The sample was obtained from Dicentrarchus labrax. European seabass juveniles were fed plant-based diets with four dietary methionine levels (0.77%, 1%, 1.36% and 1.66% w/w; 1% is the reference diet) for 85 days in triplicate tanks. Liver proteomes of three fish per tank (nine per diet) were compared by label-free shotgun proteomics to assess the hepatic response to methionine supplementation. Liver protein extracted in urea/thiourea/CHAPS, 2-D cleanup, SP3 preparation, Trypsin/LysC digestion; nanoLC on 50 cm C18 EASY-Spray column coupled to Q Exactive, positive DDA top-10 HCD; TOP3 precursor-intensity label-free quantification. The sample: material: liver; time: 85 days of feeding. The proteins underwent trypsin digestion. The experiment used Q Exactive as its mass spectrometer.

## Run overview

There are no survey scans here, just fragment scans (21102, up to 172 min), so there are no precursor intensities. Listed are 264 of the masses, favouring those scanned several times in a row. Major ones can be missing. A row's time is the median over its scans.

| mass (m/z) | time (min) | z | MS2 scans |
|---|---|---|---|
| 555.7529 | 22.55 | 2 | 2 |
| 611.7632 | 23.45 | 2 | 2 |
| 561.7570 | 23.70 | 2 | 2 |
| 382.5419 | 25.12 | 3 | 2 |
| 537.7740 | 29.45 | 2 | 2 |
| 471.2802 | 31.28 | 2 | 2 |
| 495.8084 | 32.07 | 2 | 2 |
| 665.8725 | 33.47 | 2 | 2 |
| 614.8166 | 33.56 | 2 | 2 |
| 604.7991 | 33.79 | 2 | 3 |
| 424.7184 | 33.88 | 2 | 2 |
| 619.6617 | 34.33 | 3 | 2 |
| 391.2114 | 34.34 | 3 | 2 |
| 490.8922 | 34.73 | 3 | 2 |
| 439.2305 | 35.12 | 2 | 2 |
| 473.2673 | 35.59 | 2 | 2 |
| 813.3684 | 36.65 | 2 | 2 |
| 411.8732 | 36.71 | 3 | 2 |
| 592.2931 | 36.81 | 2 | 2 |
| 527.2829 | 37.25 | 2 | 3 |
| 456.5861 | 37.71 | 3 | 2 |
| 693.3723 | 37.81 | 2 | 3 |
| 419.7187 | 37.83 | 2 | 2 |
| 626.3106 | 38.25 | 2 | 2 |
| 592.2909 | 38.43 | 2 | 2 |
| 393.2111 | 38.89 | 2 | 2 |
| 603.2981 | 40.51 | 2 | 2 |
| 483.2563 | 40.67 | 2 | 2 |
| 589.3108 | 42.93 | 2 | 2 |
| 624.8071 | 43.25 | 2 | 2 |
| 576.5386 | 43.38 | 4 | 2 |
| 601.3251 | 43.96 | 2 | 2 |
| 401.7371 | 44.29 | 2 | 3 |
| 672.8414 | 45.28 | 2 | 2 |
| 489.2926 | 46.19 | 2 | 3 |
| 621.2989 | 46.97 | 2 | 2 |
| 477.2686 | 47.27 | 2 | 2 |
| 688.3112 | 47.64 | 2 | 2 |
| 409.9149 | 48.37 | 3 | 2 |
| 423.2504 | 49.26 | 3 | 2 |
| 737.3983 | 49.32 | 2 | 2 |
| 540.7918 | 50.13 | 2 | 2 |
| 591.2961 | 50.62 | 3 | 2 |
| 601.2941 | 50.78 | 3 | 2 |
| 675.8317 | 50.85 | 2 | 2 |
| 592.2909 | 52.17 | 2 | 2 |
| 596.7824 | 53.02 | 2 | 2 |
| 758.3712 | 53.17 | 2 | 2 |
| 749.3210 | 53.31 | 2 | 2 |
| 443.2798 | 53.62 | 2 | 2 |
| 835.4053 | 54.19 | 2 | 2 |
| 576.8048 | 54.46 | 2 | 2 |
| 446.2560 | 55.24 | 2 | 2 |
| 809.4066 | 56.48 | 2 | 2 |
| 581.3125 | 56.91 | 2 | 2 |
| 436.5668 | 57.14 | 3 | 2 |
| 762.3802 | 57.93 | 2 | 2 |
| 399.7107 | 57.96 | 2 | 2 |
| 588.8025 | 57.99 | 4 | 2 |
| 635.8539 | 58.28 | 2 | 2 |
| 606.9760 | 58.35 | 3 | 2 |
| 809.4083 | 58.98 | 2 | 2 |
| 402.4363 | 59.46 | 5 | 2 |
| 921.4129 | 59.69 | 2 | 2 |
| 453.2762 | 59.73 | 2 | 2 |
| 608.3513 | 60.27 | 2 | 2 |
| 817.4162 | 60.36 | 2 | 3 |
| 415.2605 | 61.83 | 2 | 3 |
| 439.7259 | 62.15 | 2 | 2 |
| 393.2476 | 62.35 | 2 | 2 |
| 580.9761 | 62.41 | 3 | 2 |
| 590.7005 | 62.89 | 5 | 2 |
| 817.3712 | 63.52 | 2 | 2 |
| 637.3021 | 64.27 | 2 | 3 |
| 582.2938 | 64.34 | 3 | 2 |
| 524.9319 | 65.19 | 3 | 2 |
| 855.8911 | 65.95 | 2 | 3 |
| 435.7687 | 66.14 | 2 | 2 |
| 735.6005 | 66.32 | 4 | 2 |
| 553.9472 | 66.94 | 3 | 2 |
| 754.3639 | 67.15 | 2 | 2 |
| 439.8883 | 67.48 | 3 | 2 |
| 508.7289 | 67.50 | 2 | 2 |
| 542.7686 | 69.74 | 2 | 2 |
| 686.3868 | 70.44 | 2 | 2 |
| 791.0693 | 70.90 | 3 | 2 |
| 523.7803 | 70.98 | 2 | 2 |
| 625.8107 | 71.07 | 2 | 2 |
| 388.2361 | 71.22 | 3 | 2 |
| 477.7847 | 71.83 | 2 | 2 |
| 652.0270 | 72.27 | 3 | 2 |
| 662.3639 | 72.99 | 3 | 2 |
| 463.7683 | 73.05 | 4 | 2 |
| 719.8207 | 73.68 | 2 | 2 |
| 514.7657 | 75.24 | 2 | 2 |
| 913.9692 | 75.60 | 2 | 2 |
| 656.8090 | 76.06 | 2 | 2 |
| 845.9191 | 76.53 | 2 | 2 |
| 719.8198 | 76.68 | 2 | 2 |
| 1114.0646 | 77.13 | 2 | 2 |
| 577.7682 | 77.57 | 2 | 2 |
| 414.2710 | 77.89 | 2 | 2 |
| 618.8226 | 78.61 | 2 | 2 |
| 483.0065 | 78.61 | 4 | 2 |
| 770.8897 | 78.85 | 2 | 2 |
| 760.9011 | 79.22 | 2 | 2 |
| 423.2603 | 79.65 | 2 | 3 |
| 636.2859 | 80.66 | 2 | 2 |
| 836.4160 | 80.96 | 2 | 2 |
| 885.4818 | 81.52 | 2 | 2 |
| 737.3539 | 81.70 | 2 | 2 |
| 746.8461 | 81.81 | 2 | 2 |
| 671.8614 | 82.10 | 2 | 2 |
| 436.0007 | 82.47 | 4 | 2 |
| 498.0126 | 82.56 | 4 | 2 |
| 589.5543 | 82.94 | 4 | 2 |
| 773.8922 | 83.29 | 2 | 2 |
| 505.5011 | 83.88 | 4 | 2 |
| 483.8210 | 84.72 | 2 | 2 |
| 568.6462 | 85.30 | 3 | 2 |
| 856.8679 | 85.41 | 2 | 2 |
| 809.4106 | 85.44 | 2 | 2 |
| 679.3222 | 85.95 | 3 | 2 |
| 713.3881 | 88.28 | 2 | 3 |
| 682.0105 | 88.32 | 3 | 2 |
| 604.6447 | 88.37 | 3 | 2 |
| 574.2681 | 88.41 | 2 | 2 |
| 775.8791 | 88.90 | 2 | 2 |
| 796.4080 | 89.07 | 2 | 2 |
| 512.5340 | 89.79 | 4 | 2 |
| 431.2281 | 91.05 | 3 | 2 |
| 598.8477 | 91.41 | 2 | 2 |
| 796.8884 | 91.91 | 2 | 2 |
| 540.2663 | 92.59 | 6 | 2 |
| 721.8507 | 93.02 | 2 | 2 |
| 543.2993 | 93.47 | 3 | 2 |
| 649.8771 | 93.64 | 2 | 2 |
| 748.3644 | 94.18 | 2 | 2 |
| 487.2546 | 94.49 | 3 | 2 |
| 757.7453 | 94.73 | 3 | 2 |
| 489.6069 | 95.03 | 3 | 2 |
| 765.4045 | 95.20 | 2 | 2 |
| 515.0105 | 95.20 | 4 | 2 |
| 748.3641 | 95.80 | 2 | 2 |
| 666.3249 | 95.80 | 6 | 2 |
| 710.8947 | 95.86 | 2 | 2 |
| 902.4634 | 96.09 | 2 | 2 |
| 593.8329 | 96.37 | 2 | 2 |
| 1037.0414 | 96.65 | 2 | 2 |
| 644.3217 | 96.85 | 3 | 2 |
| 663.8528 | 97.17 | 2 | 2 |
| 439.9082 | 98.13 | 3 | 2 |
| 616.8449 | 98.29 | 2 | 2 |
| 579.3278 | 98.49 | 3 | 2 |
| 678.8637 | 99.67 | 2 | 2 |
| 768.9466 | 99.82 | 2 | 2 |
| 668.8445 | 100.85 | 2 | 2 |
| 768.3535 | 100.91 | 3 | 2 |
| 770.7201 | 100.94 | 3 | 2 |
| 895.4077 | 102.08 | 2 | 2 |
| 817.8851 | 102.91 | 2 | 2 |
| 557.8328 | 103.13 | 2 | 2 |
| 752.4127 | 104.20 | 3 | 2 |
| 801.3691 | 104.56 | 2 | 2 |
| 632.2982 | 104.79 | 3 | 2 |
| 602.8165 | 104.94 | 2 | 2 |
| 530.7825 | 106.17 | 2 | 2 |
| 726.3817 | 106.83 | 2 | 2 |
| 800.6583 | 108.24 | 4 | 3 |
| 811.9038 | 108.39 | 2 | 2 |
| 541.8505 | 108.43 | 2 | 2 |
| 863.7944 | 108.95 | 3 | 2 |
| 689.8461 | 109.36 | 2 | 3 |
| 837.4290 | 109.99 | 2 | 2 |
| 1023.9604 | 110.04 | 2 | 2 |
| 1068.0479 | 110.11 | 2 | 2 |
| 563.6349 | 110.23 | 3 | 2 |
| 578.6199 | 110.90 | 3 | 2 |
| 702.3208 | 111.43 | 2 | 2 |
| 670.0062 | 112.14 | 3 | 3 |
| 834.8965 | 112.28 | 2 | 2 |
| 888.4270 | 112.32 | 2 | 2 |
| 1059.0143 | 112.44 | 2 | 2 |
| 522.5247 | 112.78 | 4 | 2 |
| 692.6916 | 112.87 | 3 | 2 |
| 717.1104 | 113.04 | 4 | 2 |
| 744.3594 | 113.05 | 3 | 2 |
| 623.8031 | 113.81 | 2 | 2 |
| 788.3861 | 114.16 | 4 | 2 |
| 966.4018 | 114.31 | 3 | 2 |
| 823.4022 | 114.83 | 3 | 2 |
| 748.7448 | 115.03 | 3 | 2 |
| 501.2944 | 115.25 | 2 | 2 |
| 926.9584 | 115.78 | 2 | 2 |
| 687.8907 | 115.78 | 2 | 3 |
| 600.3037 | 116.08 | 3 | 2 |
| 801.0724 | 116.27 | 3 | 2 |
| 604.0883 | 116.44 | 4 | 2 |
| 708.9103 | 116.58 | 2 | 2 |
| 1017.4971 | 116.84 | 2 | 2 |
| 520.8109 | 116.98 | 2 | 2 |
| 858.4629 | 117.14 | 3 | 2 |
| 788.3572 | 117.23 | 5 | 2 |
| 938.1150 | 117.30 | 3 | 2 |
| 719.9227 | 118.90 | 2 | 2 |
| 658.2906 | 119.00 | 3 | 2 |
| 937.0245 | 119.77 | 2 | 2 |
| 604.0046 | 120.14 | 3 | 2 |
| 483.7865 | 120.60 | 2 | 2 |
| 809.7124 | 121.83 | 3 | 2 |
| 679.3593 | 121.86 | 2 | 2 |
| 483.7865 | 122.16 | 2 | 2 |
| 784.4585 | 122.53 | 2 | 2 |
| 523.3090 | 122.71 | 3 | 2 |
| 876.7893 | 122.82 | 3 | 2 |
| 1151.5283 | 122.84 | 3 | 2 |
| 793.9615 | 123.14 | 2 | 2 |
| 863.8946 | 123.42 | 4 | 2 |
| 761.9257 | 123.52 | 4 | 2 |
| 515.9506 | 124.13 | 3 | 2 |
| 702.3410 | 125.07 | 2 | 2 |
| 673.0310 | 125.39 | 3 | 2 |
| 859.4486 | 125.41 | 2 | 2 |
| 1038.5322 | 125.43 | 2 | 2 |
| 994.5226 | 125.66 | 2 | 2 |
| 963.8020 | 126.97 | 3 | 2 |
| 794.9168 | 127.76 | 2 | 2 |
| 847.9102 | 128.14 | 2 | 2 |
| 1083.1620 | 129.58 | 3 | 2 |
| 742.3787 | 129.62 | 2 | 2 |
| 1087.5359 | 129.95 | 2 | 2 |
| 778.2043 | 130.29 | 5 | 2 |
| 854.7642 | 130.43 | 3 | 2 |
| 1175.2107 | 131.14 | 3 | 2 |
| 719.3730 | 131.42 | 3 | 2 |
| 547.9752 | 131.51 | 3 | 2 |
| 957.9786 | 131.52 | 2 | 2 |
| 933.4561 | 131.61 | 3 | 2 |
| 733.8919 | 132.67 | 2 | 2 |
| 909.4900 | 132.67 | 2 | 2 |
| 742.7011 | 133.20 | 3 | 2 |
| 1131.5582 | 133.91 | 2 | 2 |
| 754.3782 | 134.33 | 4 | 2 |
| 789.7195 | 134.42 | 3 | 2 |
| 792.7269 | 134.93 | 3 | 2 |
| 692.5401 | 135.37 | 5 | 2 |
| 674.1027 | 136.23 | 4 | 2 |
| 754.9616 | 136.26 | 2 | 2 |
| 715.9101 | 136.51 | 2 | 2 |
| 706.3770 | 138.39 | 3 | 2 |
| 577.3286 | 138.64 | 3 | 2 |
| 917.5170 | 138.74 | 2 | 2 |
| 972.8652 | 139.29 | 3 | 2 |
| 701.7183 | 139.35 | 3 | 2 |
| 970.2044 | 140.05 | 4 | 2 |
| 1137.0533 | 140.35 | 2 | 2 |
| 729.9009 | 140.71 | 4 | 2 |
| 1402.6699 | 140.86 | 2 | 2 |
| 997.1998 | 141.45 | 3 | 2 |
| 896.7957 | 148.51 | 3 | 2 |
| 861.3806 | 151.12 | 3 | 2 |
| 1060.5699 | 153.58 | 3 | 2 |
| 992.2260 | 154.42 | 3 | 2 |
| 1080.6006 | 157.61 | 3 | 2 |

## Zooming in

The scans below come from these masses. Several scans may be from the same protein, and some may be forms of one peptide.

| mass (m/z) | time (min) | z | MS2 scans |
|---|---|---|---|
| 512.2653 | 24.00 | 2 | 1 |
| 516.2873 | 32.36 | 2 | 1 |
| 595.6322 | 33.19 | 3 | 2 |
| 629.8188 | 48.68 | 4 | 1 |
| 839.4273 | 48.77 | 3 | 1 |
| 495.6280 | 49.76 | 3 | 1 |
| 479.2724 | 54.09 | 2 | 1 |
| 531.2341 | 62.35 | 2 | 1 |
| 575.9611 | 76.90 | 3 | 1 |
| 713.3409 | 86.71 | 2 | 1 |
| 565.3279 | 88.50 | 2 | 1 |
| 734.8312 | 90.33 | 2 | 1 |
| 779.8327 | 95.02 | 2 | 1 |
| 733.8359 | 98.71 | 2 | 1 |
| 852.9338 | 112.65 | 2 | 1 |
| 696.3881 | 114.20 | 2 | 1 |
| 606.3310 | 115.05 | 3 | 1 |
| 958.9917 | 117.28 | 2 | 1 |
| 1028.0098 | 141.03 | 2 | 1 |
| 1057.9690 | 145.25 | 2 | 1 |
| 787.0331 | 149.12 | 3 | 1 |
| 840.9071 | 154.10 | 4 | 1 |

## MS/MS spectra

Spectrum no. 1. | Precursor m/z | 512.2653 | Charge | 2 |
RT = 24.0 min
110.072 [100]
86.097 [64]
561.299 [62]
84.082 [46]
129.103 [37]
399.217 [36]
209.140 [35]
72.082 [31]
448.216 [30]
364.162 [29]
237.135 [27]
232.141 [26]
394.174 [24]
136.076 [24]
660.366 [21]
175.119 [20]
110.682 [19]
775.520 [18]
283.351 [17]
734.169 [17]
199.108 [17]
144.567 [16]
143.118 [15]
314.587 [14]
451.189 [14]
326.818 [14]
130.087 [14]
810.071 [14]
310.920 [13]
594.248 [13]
Fragment ions: 175.12 = y1 +R, 232.14 = y2 +G, 448.22 = y4 +SE, 561.30 = y5 +I, 660.37 = y6 +V, 399.22 = y7^2+ +H, 364.16 = b3 +PEH, 199.11 = a2, 209.14 = internal HV-CO, 237.14 = internal HV, 72.08 = V immonium, 86.10 = L/I immonium, 110.07 = H immonium
Hits:
1) PEHVISEGR, 99%
Source protein: Sulfurtransferase (LOC127354484, A0A8P4KQJ4)

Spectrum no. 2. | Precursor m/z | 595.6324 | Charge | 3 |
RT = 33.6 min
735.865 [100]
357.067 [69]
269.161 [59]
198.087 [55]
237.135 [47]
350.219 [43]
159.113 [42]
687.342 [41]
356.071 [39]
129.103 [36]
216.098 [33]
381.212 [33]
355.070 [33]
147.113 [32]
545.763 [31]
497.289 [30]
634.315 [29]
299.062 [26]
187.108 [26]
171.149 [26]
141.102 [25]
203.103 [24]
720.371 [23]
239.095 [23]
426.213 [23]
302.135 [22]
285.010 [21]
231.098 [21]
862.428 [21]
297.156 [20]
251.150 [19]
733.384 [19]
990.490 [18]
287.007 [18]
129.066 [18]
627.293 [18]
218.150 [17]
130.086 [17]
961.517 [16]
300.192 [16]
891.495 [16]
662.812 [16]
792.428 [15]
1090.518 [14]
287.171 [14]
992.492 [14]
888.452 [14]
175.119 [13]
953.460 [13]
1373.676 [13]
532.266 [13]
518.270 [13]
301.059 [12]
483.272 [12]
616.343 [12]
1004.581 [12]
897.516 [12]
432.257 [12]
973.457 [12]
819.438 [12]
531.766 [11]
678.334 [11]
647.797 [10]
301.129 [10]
Fragment ions: 147.11 = y1 +K, 218.15 = y2 +A, 381.21 = y3 +Y, 518.27 = y4 +H, 888.45 = y7 +EQL, 1373.68 = y12, 687.34 = y12^2+, 735.87 = y13^2+ +P, 129.07 = b2 +AG, 216.10 = b3 +S, 129.10 = y1-H2O, 130.09 = y1-NH3, 678.33 = y12-H2O^2+, 198.09 = b3-H2O, 297.16 = b4-H2O
Hits:
1) AGSVPPGTTEEQLHYAK, 99%
Source protein: Sidoreflexin (sfxn2, A0A8C4INY6)

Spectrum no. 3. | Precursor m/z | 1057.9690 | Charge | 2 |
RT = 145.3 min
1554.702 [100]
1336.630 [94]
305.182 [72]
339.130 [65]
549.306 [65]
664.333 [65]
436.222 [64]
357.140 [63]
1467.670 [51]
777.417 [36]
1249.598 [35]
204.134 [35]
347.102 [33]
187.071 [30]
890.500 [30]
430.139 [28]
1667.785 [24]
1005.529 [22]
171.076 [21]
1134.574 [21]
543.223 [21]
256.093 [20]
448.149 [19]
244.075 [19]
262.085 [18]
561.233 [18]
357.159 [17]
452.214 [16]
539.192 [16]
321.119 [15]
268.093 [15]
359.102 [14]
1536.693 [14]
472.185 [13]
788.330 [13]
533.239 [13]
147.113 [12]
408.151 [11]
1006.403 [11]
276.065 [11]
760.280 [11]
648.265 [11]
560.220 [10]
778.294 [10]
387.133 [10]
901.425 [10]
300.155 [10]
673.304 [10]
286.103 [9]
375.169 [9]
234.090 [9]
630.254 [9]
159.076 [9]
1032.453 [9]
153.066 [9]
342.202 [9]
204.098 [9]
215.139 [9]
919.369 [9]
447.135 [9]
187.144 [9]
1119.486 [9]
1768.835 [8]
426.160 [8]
Fragment ions: none made
Hits: not identified

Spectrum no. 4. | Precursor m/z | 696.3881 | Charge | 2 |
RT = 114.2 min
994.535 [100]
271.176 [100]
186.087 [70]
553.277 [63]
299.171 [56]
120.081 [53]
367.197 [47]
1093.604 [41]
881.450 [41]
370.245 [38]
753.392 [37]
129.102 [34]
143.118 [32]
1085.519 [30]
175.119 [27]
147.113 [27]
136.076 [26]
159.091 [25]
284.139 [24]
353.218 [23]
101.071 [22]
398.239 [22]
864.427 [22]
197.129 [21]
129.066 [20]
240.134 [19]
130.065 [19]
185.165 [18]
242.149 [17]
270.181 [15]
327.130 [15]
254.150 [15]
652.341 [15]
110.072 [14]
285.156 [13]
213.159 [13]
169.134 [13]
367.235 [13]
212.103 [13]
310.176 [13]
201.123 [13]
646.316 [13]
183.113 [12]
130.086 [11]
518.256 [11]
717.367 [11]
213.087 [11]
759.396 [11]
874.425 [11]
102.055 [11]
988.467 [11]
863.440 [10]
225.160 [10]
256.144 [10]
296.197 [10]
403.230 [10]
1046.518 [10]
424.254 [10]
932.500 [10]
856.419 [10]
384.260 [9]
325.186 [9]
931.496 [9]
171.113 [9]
Fragment ions: 147.11 = y1 +K, 310.18 = y2 +Y, 367.20 = y3 +G, 553.28 = y4 +W, 652.34 = y5 +V, 753.39 = y6 +T, 881.45 = y7 +Q, 994.54 = y8 +L, 1093.60 = y9 +V, 129.07 = b2 +GA, 186.09 = b3 +G, 299.17 = b4 +L, 398.24 = b5 +V, 129.10 = y1-H2O, 130.09 = y1-NH3, 863.44 = y7-H2O, 864.43 = y7-NH3, 101.07 = a2, 271.18 = a4, 370.25 = a5, 143.12 = internal GL-CO, 171.11 = internal GL, 183.11 = internal TV-H2O, 185.17 = internal LV-CO, 201.12 = internal TV, 213.16 = internal LV, 242.15 = internal LQ, 270.18 = internal GLV, 136.08 = Y immonium, 159.09 = W immonium
Hits:
1) GAGLVLQTVWGYK, 99%
Source protein: Catenin (cadherin-associated protein), delta 1 (A0A8C4H626)
Probably mixed in: EKDTVPWFPNDIQDLDR (3+), giving 175.12 = y1, 403.23 = y3, 518.26 = y4, 646.32 = y5, 759.40 = y6, 856.42 = b7, 874.43 = y7, 988.47 = y8, 1085.52 = y9

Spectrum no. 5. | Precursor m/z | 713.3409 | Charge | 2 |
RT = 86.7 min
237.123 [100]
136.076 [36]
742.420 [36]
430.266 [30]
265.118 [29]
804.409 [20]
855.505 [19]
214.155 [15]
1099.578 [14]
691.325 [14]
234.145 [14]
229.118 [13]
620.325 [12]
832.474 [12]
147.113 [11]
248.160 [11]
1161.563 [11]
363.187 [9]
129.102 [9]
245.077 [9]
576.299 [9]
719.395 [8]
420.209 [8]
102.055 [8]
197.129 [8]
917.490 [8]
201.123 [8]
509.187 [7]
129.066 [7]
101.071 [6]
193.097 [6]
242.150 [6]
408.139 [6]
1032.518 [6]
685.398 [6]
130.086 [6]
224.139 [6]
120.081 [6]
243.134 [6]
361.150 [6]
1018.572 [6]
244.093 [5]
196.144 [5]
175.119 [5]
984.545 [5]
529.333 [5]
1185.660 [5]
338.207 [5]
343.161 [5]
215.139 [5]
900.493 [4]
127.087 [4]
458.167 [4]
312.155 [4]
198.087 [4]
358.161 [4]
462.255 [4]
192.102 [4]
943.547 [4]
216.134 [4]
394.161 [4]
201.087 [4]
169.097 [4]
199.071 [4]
Fragment ions: 147.11 = y1 +K, 248.16 = y2 +T, 363.19 = y3 +D, 462.26 = y4 +V, 576.30 = y5 +N, 691.33 = y6 +D, 804.41 = y7 +L, 917.49 = y8 +I, 1032.52 = y9 +D, 1161.56 = y10 +E, 265.12 = b2 +TY, 394.16 = b3 +E, 509.19 = b4 +D, 129.10 = y1-H2O, 130.09 = y1-NH3, 237.12 = a2, 201.12 = internal DI-CO, 229.12 = internal DI, 245.08 = internal ED, 343.16 = internal LDN, 358.16 = internal EDI, 408.14 = internal YED, 102.06 = E immonium, 136.08 = Y immonium
Hits:
1) TYEDILDNVDTK, 99%
Source protein: Sulfurtransferase (LOC127354484, A0A8P4KQJ4)

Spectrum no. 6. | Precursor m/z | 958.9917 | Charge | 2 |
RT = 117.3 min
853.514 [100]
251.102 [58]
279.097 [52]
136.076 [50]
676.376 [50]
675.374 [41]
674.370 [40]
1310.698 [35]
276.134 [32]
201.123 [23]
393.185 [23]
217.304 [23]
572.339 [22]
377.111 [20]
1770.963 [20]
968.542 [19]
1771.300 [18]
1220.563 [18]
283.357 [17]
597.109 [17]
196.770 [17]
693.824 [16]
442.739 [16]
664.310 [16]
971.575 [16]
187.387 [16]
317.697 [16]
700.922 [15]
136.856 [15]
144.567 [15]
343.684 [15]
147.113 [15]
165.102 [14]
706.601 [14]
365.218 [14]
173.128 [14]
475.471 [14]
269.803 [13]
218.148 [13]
Fragment ions: 147.11 = y1 +K, 572.34 = y5, 853.51 = y8 +PAI, 968.54 = y9 +D, 1310.70 = y12 +NEV, 201.12 = b2 +SI, 173.13 = a2
Hits:
1) SIFQMNEVDPAITNPIK, 90%
Source protein: NADH-ubiquinone oxidoreductase chain 5 (ND5, A0A0A7BWX7)

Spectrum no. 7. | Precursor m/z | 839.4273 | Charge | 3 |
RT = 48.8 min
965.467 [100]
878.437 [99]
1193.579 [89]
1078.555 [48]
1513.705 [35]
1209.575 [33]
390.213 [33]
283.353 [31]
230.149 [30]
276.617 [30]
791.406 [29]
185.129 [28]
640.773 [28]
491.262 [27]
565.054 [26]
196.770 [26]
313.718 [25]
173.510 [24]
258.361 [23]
Fragment ions: 390.21 = y3 +GWK, 491.26 = y4 +T, 791.41 = y8, 878.44 = y9 +S, 965.47 = y10 +S, 1078.56 = y11 +I, 1193.58 = y12 +D, 230.15 = b2 +KT
Hits:
1) KTPVKEPNSENVDISSGSGVTGWK, 90%
Source protein: small monomeric GTPase (rab10, A0A8P4K5R2)

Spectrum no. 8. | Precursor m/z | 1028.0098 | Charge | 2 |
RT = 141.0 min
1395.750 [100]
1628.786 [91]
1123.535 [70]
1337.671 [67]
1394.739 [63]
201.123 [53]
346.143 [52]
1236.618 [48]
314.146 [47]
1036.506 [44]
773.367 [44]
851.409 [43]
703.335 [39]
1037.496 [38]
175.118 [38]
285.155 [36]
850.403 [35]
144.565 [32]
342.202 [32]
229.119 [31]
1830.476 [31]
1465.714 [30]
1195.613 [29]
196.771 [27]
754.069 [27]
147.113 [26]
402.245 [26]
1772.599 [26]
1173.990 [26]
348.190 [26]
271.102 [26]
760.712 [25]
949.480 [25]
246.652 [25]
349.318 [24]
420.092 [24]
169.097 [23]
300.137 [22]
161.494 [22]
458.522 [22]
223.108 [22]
Fragment ions: 175.12 = y1 +R, 402.25 = y3 +NI, 703.34 = y6 +GED, 850.40 = y7 +F, 949.48 = y8 +V, 1036.51 = y9 +S, 1123.54 = y10 +S, 1236.62 = y11 +L, 1337.67 = y12 +T, 1465.71 = y13 +Q, 1628.79 = y14 +Y, 314.15 = b4, 285.16 = internal NGI
Hits:
1) AANGIYQTLSSVFGEDNIR, 99%
Source protein: BRI3-binding protein (bri3bp, A0A8C4GU39)

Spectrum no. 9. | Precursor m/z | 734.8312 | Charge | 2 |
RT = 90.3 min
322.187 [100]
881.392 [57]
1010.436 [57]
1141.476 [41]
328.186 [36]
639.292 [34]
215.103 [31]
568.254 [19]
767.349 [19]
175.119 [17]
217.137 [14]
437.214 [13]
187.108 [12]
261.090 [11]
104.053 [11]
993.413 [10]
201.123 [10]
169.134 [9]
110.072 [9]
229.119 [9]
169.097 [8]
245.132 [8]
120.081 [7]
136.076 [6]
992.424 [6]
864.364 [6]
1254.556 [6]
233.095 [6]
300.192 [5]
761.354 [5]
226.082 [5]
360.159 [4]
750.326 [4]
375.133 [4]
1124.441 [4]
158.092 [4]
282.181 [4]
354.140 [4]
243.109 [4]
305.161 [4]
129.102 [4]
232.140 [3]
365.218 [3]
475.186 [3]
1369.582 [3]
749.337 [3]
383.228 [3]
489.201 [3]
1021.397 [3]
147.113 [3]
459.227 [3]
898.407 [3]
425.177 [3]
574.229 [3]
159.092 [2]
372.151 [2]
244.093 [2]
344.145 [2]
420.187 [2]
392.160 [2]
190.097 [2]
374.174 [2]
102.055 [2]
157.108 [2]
Fragment ions: 175.12 = y1 +R, 322.19 = y2 +F, 437.21 = y3 +D, 568.25 = y4 +M, 639.29 = y5 +A, 767.35 = y6 +Q, 881.39 = y7 +N, 1010.44 = y8 +E, 1141.48 = y9 +M, 1254.56 = y10 +I, 1369.58 = y11 +D, 215.10 = b2 +VD, 328.19 = b3 +I, 459.23 = b4 +M, 157.11 = y1-H2O, 158.09 = y1-NH3, 305.16 = y2-NH3, 420.19 = y3-NH3, 749.34 = y6-H2O, 750.33 = y6-NH3, 864.36 = y7-NH3, 992.42 = y8-H2O, 993.41 = y8-NH3, 1124.44 = y9-NH3, 187.11 = a2, 300.19 = a3, 201.12 = internal DI-CO, 217.14 = internal IM-CO, 226.08 = internal EN-H2O, 229.12 = internal DI, 233.10 = internal ME-CO, 243.11 = internal NQ, 244.09 = internal EN, 245.13 = internal IM, 261.09 = internal ME, 354.14 = internal ENQ-H2O, 360.16 = internal DIM, 372.15 = internal ENQ, 374.17 = internal IME, 375.13 = internal MEN, 489.20 = internal DIME, 102.06 = E immonium, 104.05 = M immonium, 120.08 = F immonium
Hits:
1) VDIMENQAMDFR, 99%
Source protein: glutathione transferase (A0A8C4HZ74)

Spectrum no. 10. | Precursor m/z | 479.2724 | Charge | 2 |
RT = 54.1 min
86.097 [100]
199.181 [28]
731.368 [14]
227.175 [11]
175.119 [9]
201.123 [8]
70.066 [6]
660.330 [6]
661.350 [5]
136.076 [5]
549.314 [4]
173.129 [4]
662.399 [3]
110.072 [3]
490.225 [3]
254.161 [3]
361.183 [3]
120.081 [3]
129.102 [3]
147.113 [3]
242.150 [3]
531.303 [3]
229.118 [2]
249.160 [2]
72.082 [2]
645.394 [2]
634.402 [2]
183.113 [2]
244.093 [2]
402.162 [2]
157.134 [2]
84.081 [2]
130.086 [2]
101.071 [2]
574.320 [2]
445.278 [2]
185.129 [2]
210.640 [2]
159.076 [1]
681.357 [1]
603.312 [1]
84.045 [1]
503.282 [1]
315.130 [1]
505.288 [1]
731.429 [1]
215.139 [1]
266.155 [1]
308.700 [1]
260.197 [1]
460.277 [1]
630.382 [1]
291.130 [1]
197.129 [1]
Fragment ions: 175.12 = y1 +R, 361.18 = y3 +AD, 490.23 = y4 +E, 603.31 = y5 +L, 660.33 = y6 +G, 731.37 = y7 +A, 227.18 = b2 +LL, 199.18 = a2, 157.13 = internal LA-CO, 185.13 = internal LA, 242.15 = internal LAG, 84.05 = E-H2O immonium, 86.10 = L/I immonium
Hits:
1) LLAGLEADR, 99%
Source protein: selenide, water dikinase (A0A8C4E5E9)

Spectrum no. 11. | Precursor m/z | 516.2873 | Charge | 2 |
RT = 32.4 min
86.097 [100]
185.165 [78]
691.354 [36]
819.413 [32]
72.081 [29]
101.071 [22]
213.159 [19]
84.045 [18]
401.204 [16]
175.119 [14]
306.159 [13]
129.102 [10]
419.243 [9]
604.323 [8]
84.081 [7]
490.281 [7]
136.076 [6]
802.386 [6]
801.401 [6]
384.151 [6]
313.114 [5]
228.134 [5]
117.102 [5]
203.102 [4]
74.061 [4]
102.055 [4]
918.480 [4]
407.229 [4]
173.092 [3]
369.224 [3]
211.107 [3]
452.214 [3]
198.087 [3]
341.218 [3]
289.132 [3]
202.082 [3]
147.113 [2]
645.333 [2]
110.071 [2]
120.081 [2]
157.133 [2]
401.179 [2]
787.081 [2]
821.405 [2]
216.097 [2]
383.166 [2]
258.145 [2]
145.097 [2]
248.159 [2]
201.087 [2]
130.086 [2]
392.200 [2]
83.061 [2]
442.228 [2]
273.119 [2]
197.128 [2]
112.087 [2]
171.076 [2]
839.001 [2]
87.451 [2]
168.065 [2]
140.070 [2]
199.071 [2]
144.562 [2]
Fragment ions: 175.12 = y1 +R, 306.16 = y2 +M, 419.24 = y3 +I, 490.28 = y4 +A, 604.32 = y5 +N, 691.35 = y6 +S, 819.41 = y7 +Q, 918.48 = y8 +V, 213.16 = b2 +IV, 341.22 = b3 +Q, 289.13 = y2-NH3, 801.40 = y7-H2O, 802.39 = y7-NH3, 401.20 = y7-H2O^2+, 185.17 = a2, 198.09 = internal QS-H2O, 202.08 = internal SN, 216.10 = internal QS, 228.13 = internal VQ, 273.12 = internal SNA, 401.18 = internal QSNA, 72.08 = V immonium, 84.05 = Q-NH3 immonium, 86.10 = L/I immonium, 101.07 = Q immonium, 112.09 = R-NH3 immonium
Hits:
1) IVQSNAIMR, 99%
Source protein: glutathione transferase (A0A8C4HZ74)

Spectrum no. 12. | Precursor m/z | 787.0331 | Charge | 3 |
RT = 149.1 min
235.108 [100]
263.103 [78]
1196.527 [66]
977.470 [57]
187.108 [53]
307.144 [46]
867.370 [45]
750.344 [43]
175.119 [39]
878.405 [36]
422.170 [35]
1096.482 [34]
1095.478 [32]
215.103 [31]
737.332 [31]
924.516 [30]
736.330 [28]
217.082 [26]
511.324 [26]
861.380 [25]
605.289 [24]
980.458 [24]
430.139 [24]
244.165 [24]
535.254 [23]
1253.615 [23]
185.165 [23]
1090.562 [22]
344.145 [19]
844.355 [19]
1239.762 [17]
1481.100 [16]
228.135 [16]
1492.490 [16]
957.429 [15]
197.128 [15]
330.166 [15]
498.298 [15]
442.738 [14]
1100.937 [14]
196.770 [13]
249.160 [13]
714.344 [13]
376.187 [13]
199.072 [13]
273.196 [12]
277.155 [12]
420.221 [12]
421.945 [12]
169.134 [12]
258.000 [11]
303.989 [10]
Fragment ions: 307.14 = y2 +C(cam)K, 422.17 = y3 +D, 535.25 = y4 +I, 750.34 = y6 +SQ, 878.41 = y7 +Q, 977.47 = y8 +V, 1090.56 = y9 +I, 1253.62 = y10 +Y, 861.38 = y7-NH3, 430.14 = b4-H2O, 844.36 = b8-H2O, 957.43 = b9-H2O
Hits:
1) EC(cam)TGLVDSLMYIVQSQIDC(cam)K, 90%
Source protein: Catenin (cadherin-associated protein), delta 1 (A0A8C4H626)

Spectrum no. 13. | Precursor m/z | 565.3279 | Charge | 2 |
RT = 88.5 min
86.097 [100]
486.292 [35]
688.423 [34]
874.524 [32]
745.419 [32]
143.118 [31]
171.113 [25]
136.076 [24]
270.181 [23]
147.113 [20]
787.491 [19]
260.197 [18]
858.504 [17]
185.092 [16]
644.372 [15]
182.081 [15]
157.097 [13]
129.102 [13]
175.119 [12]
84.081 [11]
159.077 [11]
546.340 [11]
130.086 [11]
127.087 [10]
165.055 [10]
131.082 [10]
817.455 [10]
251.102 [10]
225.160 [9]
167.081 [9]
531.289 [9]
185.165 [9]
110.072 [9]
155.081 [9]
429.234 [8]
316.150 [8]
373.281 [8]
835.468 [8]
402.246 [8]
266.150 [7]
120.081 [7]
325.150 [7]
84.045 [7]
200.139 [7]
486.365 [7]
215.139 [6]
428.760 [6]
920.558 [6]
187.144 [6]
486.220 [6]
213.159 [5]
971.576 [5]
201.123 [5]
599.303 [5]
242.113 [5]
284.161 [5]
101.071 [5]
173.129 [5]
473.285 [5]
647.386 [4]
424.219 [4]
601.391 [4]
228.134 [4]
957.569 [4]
Fragment ions: 147.11 = y1 +K, 260.20 = y2 +L, 373.28 = y3 +I, 486.37 = y4 +L, 601.39 = y5 +D, 688.42 = y6 +S, 787.49 = y7 +V, 874.52 = y8 +S, 971.58 = y9 +P, 486.29 = y9^2+, 159.08 = b2 +TG, 129.10 = y1-H2O, 130.09 = y1-NH3, 428.76 = y8-H2O^2+, 325.15 = b4-H2O, 424.22 = b5-H2O, 131.08 = a2, 228.13 = a3, 127.09 = internal GP-CO, 155.08 = internal GP, 157.10 = internal PS-CO, 167.08 = internal PS-H2O, 185.09 = internal PS, 242.11 = internal GPS, 266.15 = internal PSV-H2O, 284.16 = internal PSV, 316.15 = internal SDL, 429.23 = internal SDLI, 486.22 = internal PSVSD, 599.30 = internal PSVSDL, 84.08 = K-NH3 immonium, 86.10 = L/I immonium
Hits:
1) TGPSVSDLILK, 99%
Source protein: H1 histone (G5CUP7)

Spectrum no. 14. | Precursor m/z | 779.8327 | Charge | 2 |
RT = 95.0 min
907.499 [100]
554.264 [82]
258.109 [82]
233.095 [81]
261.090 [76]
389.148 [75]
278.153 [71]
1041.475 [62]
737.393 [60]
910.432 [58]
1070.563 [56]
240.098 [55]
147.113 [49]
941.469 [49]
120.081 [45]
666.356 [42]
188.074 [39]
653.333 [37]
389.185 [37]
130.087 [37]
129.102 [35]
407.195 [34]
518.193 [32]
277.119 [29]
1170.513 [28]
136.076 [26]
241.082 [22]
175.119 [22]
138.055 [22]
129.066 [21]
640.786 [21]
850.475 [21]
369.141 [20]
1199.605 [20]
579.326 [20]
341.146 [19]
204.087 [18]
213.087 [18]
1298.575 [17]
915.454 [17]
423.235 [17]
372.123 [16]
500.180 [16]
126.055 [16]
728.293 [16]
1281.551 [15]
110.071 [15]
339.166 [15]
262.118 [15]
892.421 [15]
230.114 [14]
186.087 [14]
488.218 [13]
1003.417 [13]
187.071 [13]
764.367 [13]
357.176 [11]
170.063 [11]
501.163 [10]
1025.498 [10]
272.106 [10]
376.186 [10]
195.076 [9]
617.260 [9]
Fragment ions: 147.11 = y1 +K, 278.15 = y2 +M, 407.20 = y3 +E, 554.26 = y4 +F, 653.33 = y5 +V, 910.43 = y7 +EQ, 1041.48 = y8 +M, 1170.51 = y9 +E, 1298.58 = y10 +Q, 261.09 = b2 +ME, 389.15 = b3 +Q, 518.19 = b4 +E, 129.10 = y1-H2O, 130.09 = y1-NH3, 389.19 = y3-H2O, 764.37 = y6-NH3, 892.42 = y7-H2O, 1281.55 = y10-NH3, 640.79 = y10-H2O^2+, 372.12 = b3-NH3, 500.18 = b4-H2O, 501.16 = b4-NH3, 233.10 = a2, 230.11 = internal EQ-CO, 240.10 = internal EQ-H2O, 258.11 = internal EQ, 277.12 = internal FE, 339.17 = internal EQV-H2O, 357.18 = internal EQV, 376.19 = internal VFE, 488.22 = internal MEQV, 120.08 = F immonium
Hits:
1) MEQEMEQVFEMK, 99%
Source protein: Septin (LOC127358032, A0A8C4GPC4)

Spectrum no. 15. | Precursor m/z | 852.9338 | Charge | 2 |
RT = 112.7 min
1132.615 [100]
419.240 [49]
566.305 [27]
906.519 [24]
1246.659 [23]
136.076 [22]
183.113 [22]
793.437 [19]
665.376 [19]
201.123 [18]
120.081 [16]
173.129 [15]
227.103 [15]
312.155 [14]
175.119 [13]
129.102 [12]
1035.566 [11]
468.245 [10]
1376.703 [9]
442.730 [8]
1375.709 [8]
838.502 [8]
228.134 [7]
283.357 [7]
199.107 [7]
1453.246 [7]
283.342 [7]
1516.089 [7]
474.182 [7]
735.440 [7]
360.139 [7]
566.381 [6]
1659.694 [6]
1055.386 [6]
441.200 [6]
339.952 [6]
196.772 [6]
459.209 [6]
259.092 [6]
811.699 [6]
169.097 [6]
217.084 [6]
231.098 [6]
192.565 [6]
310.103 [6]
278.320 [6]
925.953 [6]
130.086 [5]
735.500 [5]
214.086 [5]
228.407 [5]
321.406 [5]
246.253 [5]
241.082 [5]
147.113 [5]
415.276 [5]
Fragment ions: 175.12 = y1 +R, 419.24 = y3 +PF, 566.31 = y4 +F, 665.38 = y5 +V, 793.44 = y6 +Q, 906.52 = y7 +L, 1035.57 = y8 +E, 1132.62 = y9 +P, 1246.66 = y10 +N, 1375.71 = y11 +E, 201.12 = b2 +VT, 459.21 = b4 +EE, 183.11 = b2-H2O, 312.16 = b3-H2O, 441.20 = b4-H2O, 173.13 = a2, 199.11 = internal PE-CO, 227.10 = internal PE, 228.13 = internal QV, 231.10 = internal TE, 241.08 = internal EE-H2O, 259.09 = internal EE, 360.14 = internal TEE, 468.25 = internal PELQ, 474.18 = internal TEEN, 120.08 = F immonium, 1376.70 = y11 iso1
Hits:
1) VTEENPELQVFPFR, 99%
Source protein: RNA helicase aquarius (aqr, A0A8C4E951)

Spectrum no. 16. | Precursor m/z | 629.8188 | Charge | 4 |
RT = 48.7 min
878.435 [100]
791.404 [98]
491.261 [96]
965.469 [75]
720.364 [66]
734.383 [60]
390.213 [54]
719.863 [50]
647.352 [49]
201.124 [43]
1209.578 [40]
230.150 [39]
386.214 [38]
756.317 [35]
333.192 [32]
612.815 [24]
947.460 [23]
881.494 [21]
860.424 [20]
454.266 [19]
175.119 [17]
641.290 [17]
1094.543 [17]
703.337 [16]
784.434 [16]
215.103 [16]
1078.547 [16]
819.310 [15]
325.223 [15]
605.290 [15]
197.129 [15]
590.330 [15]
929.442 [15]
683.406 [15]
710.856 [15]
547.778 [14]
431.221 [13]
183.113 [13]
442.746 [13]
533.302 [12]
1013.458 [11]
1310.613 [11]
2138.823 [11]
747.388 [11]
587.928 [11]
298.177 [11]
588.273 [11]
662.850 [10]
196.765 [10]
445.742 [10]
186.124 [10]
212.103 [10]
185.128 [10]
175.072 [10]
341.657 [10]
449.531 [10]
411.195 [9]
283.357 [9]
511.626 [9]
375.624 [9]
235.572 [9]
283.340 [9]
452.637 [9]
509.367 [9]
The same neutral mass as scan 7, in a different charge state and at about the same time. The peaks in common include scan 7's b2, y3, y4, y8, y9, y10 and y11.
Fragment ions: 333.19 = y2 +WK, 390.21 = y3 +G, 491.26 = y4 +T, 590.33 = y5 +V, 647.35 = y6 +G, 734.38 = y7 +S, 791.40 = y8 +G, 878.44 = y9 +S, 965.47 = y10 +S, 1078.55 = y11 +I, 230.15 = b2 +KT, 683.41 = b6, 612.82 = b11^2+, 719.86 = b13^2+ +VD, 860.42 = y9-H2O, 947.46 = y10-H2O, 710.86 = b13-H2O^2+, 175.07 = internal SS, 183.11 = internal IS-H2O, 197.13 = internal PV, 201.12 = internal IS, 212.10 = internal PN, 215.10 = internal VD, 298.18 = internal TPV, 325.22 = internal PVK, 454.27 = internal PVKE, 641.29 = internal PNSENV, 720.36 = b13^2+ iso1
Hits:
1) KTPVKEPNSENVDISSGSGVTGWK, 99%
Source protein: small monomeric GTPase (rab10, A0A8P4K5R2)

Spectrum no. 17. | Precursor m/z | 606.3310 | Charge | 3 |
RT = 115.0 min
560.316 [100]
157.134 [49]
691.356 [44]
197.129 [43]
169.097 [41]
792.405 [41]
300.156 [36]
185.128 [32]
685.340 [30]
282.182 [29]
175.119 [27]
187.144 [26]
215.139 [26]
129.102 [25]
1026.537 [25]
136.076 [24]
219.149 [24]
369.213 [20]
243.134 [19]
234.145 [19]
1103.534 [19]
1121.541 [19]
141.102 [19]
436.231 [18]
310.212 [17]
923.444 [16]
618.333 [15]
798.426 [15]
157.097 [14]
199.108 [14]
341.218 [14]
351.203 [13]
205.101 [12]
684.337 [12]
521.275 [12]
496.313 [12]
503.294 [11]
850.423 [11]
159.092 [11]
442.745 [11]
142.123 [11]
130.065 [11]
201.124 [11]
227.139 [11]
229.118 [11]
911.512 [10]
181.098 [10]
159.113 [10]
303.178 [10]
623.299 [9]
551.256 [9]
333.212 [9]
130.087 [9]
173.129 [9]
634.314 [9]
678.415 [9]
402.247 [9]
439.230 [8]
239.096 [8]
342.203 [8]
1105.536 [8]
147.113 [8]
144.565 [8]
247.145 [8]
Fragment ions: 175.12 = y1 +R, 303.18 = y2 +Q, 402.25 = y3 +V, 503.29 = y4 +T, 560.32 = y5 +G, 691.36 = y6 +M, 792.41 = y7 +T, 923.44 = y8 +M, 1121.54 = y10 +PT, 215.14 = b2 +IT, 496.31 = b5 +LPA, 1103.53 = y10-H2O, 197.13 = b2-H2O, 310.21 = b3-H2O, 678.42 = b7-H2O, 187.14 = a2, 282.18 = internal LPA, 369.21 = internal PALS
Hits:
1) ITLPALSPTMTMGTVQR, 90%
Source protein: Acetyltransferase component of pyruvate dehydrogenase complex (dlat, A0A8P4KE63)

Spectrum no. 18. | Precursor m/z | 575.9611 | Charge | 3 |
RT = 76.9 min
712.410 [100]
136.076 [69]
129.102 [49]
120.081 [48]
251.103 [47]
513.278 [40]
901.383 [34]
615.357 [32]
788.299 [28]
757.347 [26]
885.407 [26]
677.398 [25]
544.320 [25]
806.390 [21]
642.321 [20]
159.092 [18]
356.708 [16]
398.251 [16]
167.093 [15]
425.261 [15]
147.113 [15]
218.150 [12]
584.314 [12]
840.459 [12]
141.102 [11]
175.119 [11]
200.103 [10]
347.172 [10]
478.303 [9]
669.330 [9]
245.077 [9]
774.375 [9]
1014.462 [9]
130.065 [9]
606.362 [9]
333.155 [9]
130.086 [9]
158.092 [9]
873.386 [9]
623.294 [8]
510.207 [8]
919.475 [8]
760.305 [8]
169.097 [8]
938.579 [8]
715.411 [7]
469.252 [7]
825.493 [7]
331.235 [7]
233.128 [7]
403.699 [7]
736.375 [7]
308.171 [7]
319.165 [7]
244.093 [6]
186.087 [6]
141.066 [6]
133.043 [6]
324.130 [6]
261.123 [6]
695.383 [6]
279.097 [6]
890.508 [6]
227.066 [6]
Fragment ions: none made
Hits: unknown
Seems to contain ions of: NAFAC(cam)FDEEGSGVIHEDHLR (4+), giving 175.12 = y1, 186.09 = b2, 333.16 = b3, 425.26 = y3, 669.33 = y5, 806.39 = y6, 919.48 = y7

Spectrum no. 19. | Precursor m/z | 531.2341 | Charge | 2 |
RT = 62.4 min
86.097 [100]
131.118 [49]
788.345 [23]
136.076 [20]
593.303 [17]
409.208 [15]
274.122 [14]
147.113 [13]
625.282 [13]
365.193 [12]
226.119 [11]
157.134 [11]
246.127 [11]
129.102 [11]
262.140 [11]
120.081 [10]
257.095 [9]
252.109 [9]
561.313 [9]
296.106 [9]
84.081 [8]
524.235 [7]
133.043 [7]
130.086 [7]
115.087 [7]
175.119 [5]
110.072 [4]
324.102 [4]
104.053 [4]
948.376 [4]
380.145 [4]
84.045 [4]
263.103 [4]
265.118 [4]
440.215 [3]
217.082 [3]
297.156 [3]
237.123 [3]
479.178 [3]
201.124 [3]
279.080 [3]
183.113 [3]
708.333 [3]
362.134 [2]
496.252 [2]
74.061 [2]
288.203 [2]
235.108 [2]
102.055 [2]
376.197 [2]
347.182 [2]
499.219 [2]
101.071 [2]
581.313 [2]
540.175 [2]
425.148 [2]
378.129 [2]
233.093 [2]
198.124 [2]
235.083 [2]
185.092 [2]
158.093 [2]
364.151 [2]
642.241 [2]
Fragment ions: 147.11 = y1 +K, 262.14 = y2 +D, 409.21 = y3 +F, 524.24 = y4 +D, 625.28 = y5 +T, 788.35 = y6 +Y, 948.38 = y7 +C(cam), 274.12 = b2 +LC(cam), 129.10 = y1-H2O, 130.09 = y1-NH3, 246.13 = a2, 217.08 = internal TD, 235.11 = internal DF-CO, 237.12 = internal YT-CO, 263.10 = internal DF, 265.12 = internal YT, 296.11 = internal C(cam)Y-CO, 324.10 = internal C(cam)Y, 362.13 = internal YTD-H2O, 364.15 = internal TDF, 378.13 = internal DFD, 380.15 = internal YTD, 425.15 = internal C(cam)YT, 479.18 = internal TDFD, 540.18 = internal C(cam)YTD, 74.06 = T immonium, 84.08 = K-NH3 immonium, 86.10 = L/I immonium, 120.08 = F immonium, 133.04 = C(cam) immonium, 136.08 = Y immonium
Hits:
1) LC(cam)YTDFDK, 99%
Source protein: glutathione transferase (A0A8C4HZ74)

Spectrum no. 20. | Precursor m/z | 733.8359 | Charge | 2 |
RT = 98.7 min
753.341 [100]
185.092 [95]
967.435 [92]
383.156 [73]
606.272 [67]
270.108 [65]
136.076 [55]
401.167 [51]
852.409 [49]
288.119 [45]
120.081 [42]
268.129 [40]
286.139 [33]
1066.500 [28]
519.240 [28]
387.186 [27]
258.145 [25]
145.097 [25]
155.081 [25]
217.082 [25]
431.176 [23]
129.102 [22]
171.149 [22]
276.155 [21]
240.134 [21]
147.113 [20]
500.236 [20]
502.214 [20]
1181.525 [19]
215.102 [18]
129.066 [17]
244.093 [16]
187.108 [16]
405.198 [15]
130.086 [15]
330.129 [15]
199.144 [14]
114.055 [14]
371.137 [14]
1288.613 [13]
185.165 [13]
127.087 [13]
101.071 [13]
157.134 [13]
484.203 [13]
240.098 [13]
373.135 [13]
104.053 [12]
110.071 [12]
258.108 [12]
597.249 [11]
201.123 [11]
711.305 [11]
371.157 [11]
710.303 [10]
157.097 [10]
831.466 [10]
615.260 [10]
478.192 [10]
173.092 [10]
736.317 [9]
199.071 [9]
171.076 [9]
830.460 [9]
Fragment ions: 147.11 = y1 +K, 276.16 = y2 +E, 405.20 = y3 +E, 519.24 = y4 +N, 606.27 = y5 +S, 753.34 = y6 +F, 852.41 = y7 +V, 967.44 = y8 +D, 1066.50 = y9 +V, 1181.53 = y10 +D, 114.06 = b1 +(ac)-A, 185.09 = b2 +A, 286.14 = b3 +T, 401.17 = b4 +D, 500.24 = b5 +V, 615.26 = b6 +D, 129.10 = y1-H2O, 130.09 = y1-NH3, 387.19 = y3-H2O, 502.21 = y4-NH3, 736.32 = y6-NH3, 268.13 = b3-H2O, 383.16 = b4-H2O, 597.25 = b6-H2O, 157.10 = a2, 258.15 = a3, 145.10 = internal AT-CO, 155.08 = internal AT-H2O, 173.09 = internal AT, 187.11 = internal DV-CO, 199.07 = internal TD-H2O, 215.10 = internal DV, 217.08 = internal TD, 244.09 = internal NE, 270.11 = internal ATD-H2O, 288.12 = internal ATD, 330.13 = internal DVD, 373.14 = internal NEE, 431.18 = internal TDVD, 478.19 = internal FSNE, 120.08 = F immonium
Hits:
1) (ac)-AATDVDVFSNEEK, 99%
Source protein: Septin (A0A8P4KTQ7)

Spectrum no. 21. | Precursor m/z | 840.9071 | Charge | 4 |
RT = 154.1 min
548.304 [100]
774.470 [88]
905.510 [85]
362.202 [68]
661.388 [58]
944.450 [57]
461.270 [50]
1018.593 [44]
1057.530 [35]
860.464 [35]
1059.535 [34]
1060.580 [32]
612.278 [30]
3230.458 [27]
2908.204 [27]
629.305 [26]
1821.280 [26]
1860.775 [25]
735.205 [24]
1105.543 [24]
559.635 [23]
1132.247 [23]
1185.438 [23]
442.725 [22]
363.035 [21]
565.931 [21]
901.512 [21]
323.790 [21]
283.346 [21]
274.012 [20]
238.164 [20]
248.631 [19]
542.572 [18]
Fragment ions: 362.20 = y3 +SQK, 461.27 = y4 +V, 548.30 = y5 +S, 661.39 = y6 +L, 774.47 = y7 +L, 905.51 = y8 +M, 1018.59 = y9 +L, 629.31 = b6, 944.45 = b9 +LSD, 1057.53 = b10 +L, 3230.46 = y29-NH3, 612.28 = b6-NH3
Hits:
1) IAC(cam)ANVLSDLYAMGITEC(cam)DNMLMLLSVSQK, 90%
Source protein: selenide, water dikinase (A0A8C4E5E9)

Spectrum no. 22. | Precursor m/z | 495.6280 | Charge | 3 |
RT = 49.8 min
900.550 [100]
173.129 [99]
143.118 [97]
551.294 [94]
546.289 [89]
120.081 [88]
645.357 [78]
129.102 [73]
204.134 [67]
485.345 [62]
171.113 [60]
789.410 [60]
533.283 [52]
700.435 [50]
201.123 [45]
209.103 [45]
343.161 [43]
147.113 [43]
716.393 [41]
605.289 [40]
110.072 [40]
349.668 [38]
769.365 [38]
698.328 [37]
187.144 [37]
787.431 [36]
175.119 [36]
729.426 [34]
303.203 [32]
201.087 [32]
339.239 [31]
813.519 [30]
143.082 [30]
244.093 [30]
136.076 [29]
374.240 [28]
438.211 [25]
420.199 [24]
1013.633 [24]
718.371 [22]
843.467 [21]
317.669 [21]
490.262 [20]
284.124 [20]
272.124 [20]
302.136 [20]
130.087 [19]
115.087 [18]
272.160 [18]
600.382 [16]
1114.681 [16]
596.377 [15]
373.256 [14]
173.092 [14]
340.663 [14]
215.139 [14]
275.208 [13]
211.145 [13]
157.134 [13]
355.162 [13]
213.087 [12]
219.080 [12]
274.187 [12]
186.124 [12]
Fragment ions: 147.11 = y1 +K, 275.21 = y2 +K, 485.35 = y4 +PL, 700.44 = y6 +SQ, 813.52 = y7 +L, 900.55 = y8 +S, 1013.63 = y9 +L, 1114.68 = y10 +T, 171.11 = b2 +VA, 129.10 = y1-H2O, 130.09 = y1-NH3, 596.38 = y5-NH3, 143.12 = a2, 272.12 = internal AAE, 284.12 = internal AET-H2O, 302.14 = internal AET, 339.24 = internal PLK
Hits:
1) VAAETLSLSQPLKK, 99%
Source protein: Septin (A0A8P4KTQ7)
Probably mixed in: AHGATIM(ox)AAVGDAVGK (3+), giving 204.13 = y2, 209.10 = b2, 303.20 = y3, 374.24 = y4, 438.21 = b5, 546.29 = y6, 551.29 = b6, 645.36 = y7, 698.33 = b7, 716.39 = y8, 769.37 = b8, 787.43 = y9

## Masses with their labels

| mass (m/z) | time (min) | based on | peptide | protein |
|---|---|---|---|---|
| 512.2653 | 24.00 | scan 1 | PEHVISEGR | Sulfurtransferase (A0A8P4KQJ4) |
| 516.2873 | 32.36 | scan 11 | IVQSNAIMR | glutathione transferase (A0A8C4HZ74) |
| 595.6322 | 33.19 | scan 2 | AGSVPPGTTEEQLHYAK | sfxn2 |
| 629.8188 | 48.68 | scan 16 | KTPVKEPNSENVDISSGSGVTGWK | rab10 |
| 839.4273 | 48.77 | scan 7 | KTPVKEPNSENVDISSGSGVTGWK | rab10 |
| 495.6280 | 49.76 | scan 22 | VAAETLSLSQPLKK | Septin (A0A8P4KTQ7) |
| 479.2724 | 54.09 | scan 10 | LLAGLEADR | selenide, water dikinase (A0A8C4E5E9) |
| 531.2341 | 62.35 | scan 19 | LC(cam)YTDFDK | glutathione transferase (A0A8C4HZ74) |
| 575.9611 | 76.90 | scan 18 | unknown | - |
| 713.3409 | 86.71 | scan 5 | TYEDILDNVDTK | Sulfurtransferase (A0A8P4KQJ4) |
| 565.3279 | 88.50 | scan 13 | TGPSVSDLILK | H1 histone (G5CUP7) |
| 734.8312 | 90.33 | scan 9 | VDIMENQAMDFR | glutathione transferase (A0A8C4HZ74) |
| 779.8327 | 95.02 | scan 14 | MEQEMEQVFEMK | Septin (A0A8C4GPC4) |
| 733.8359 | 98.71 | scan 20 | (ac)-AATDVDVFSNEEK | Septin (A0A8P4KTQ7) |
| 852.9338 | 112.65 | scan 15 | VTEENPELQVFPFR | aqr |
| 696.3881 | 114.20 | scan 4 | GAGLVLQTVWGYK | Catenin (cadherin-associated protein), delta 1 (A0A8C4H626) |
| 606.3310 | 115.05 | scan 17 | ITLPALSPTMTMGTVQR | dlat |
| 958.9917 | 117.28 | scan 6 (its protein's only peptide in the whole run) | SIFQMNEVDPAITNPIK | ND5 (rests on one peptide) |
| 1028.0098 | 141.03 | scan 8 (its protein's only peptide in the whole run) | AANGIYQTLSSVFGEDNIR | bri3bp (rests on one peptide) |
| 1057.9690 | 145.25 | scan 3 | unknown | - |
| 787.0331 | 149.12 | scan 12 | EC(cam)TGLVDSLMYIVQSQIDC(cam)K | Catenin (cadherin-associated protein), delta 1 (A0A8C4H626) |
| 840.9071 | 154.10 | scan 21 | IAC(cam)ANVLSDLYAMGITEC(cam)DNMLMLLSVSQK | selenide, water dikinase (A0A8C4E5E9) |

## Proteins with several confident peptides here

- Scans 1 and 5: 2 peptides of Sulfurtransferase (LOC127354484, A0A8P4KQJ4). These scans cover residues 160-171 and 280-288 of its 292 residues.
- Scans 4 and 12: 2 peptides of Catenin (cadherin-associated protein), delta 1 (A0A8C4H626). These scans cover residues 546-565 and 818-830 of its 934 residues.
- Scans 9, 11 and 19: 3 peptides of glutathione transferase (A0A8C4HZ74). These scans cover residues 59-67, 86-97 and 103-110 of its 208 residues.
- Scans 10 and 21: 2 peptides of selenide, water dikinase (A0A8C4E5E9). These scans cover residues 50-58 and 119-148 of its 421 residues.
- Scans 20 and 22: 2 peptides of Septin (A0A8P4KTQ7). These scans cover residues 2-14 and 392-405 of its 465 residues.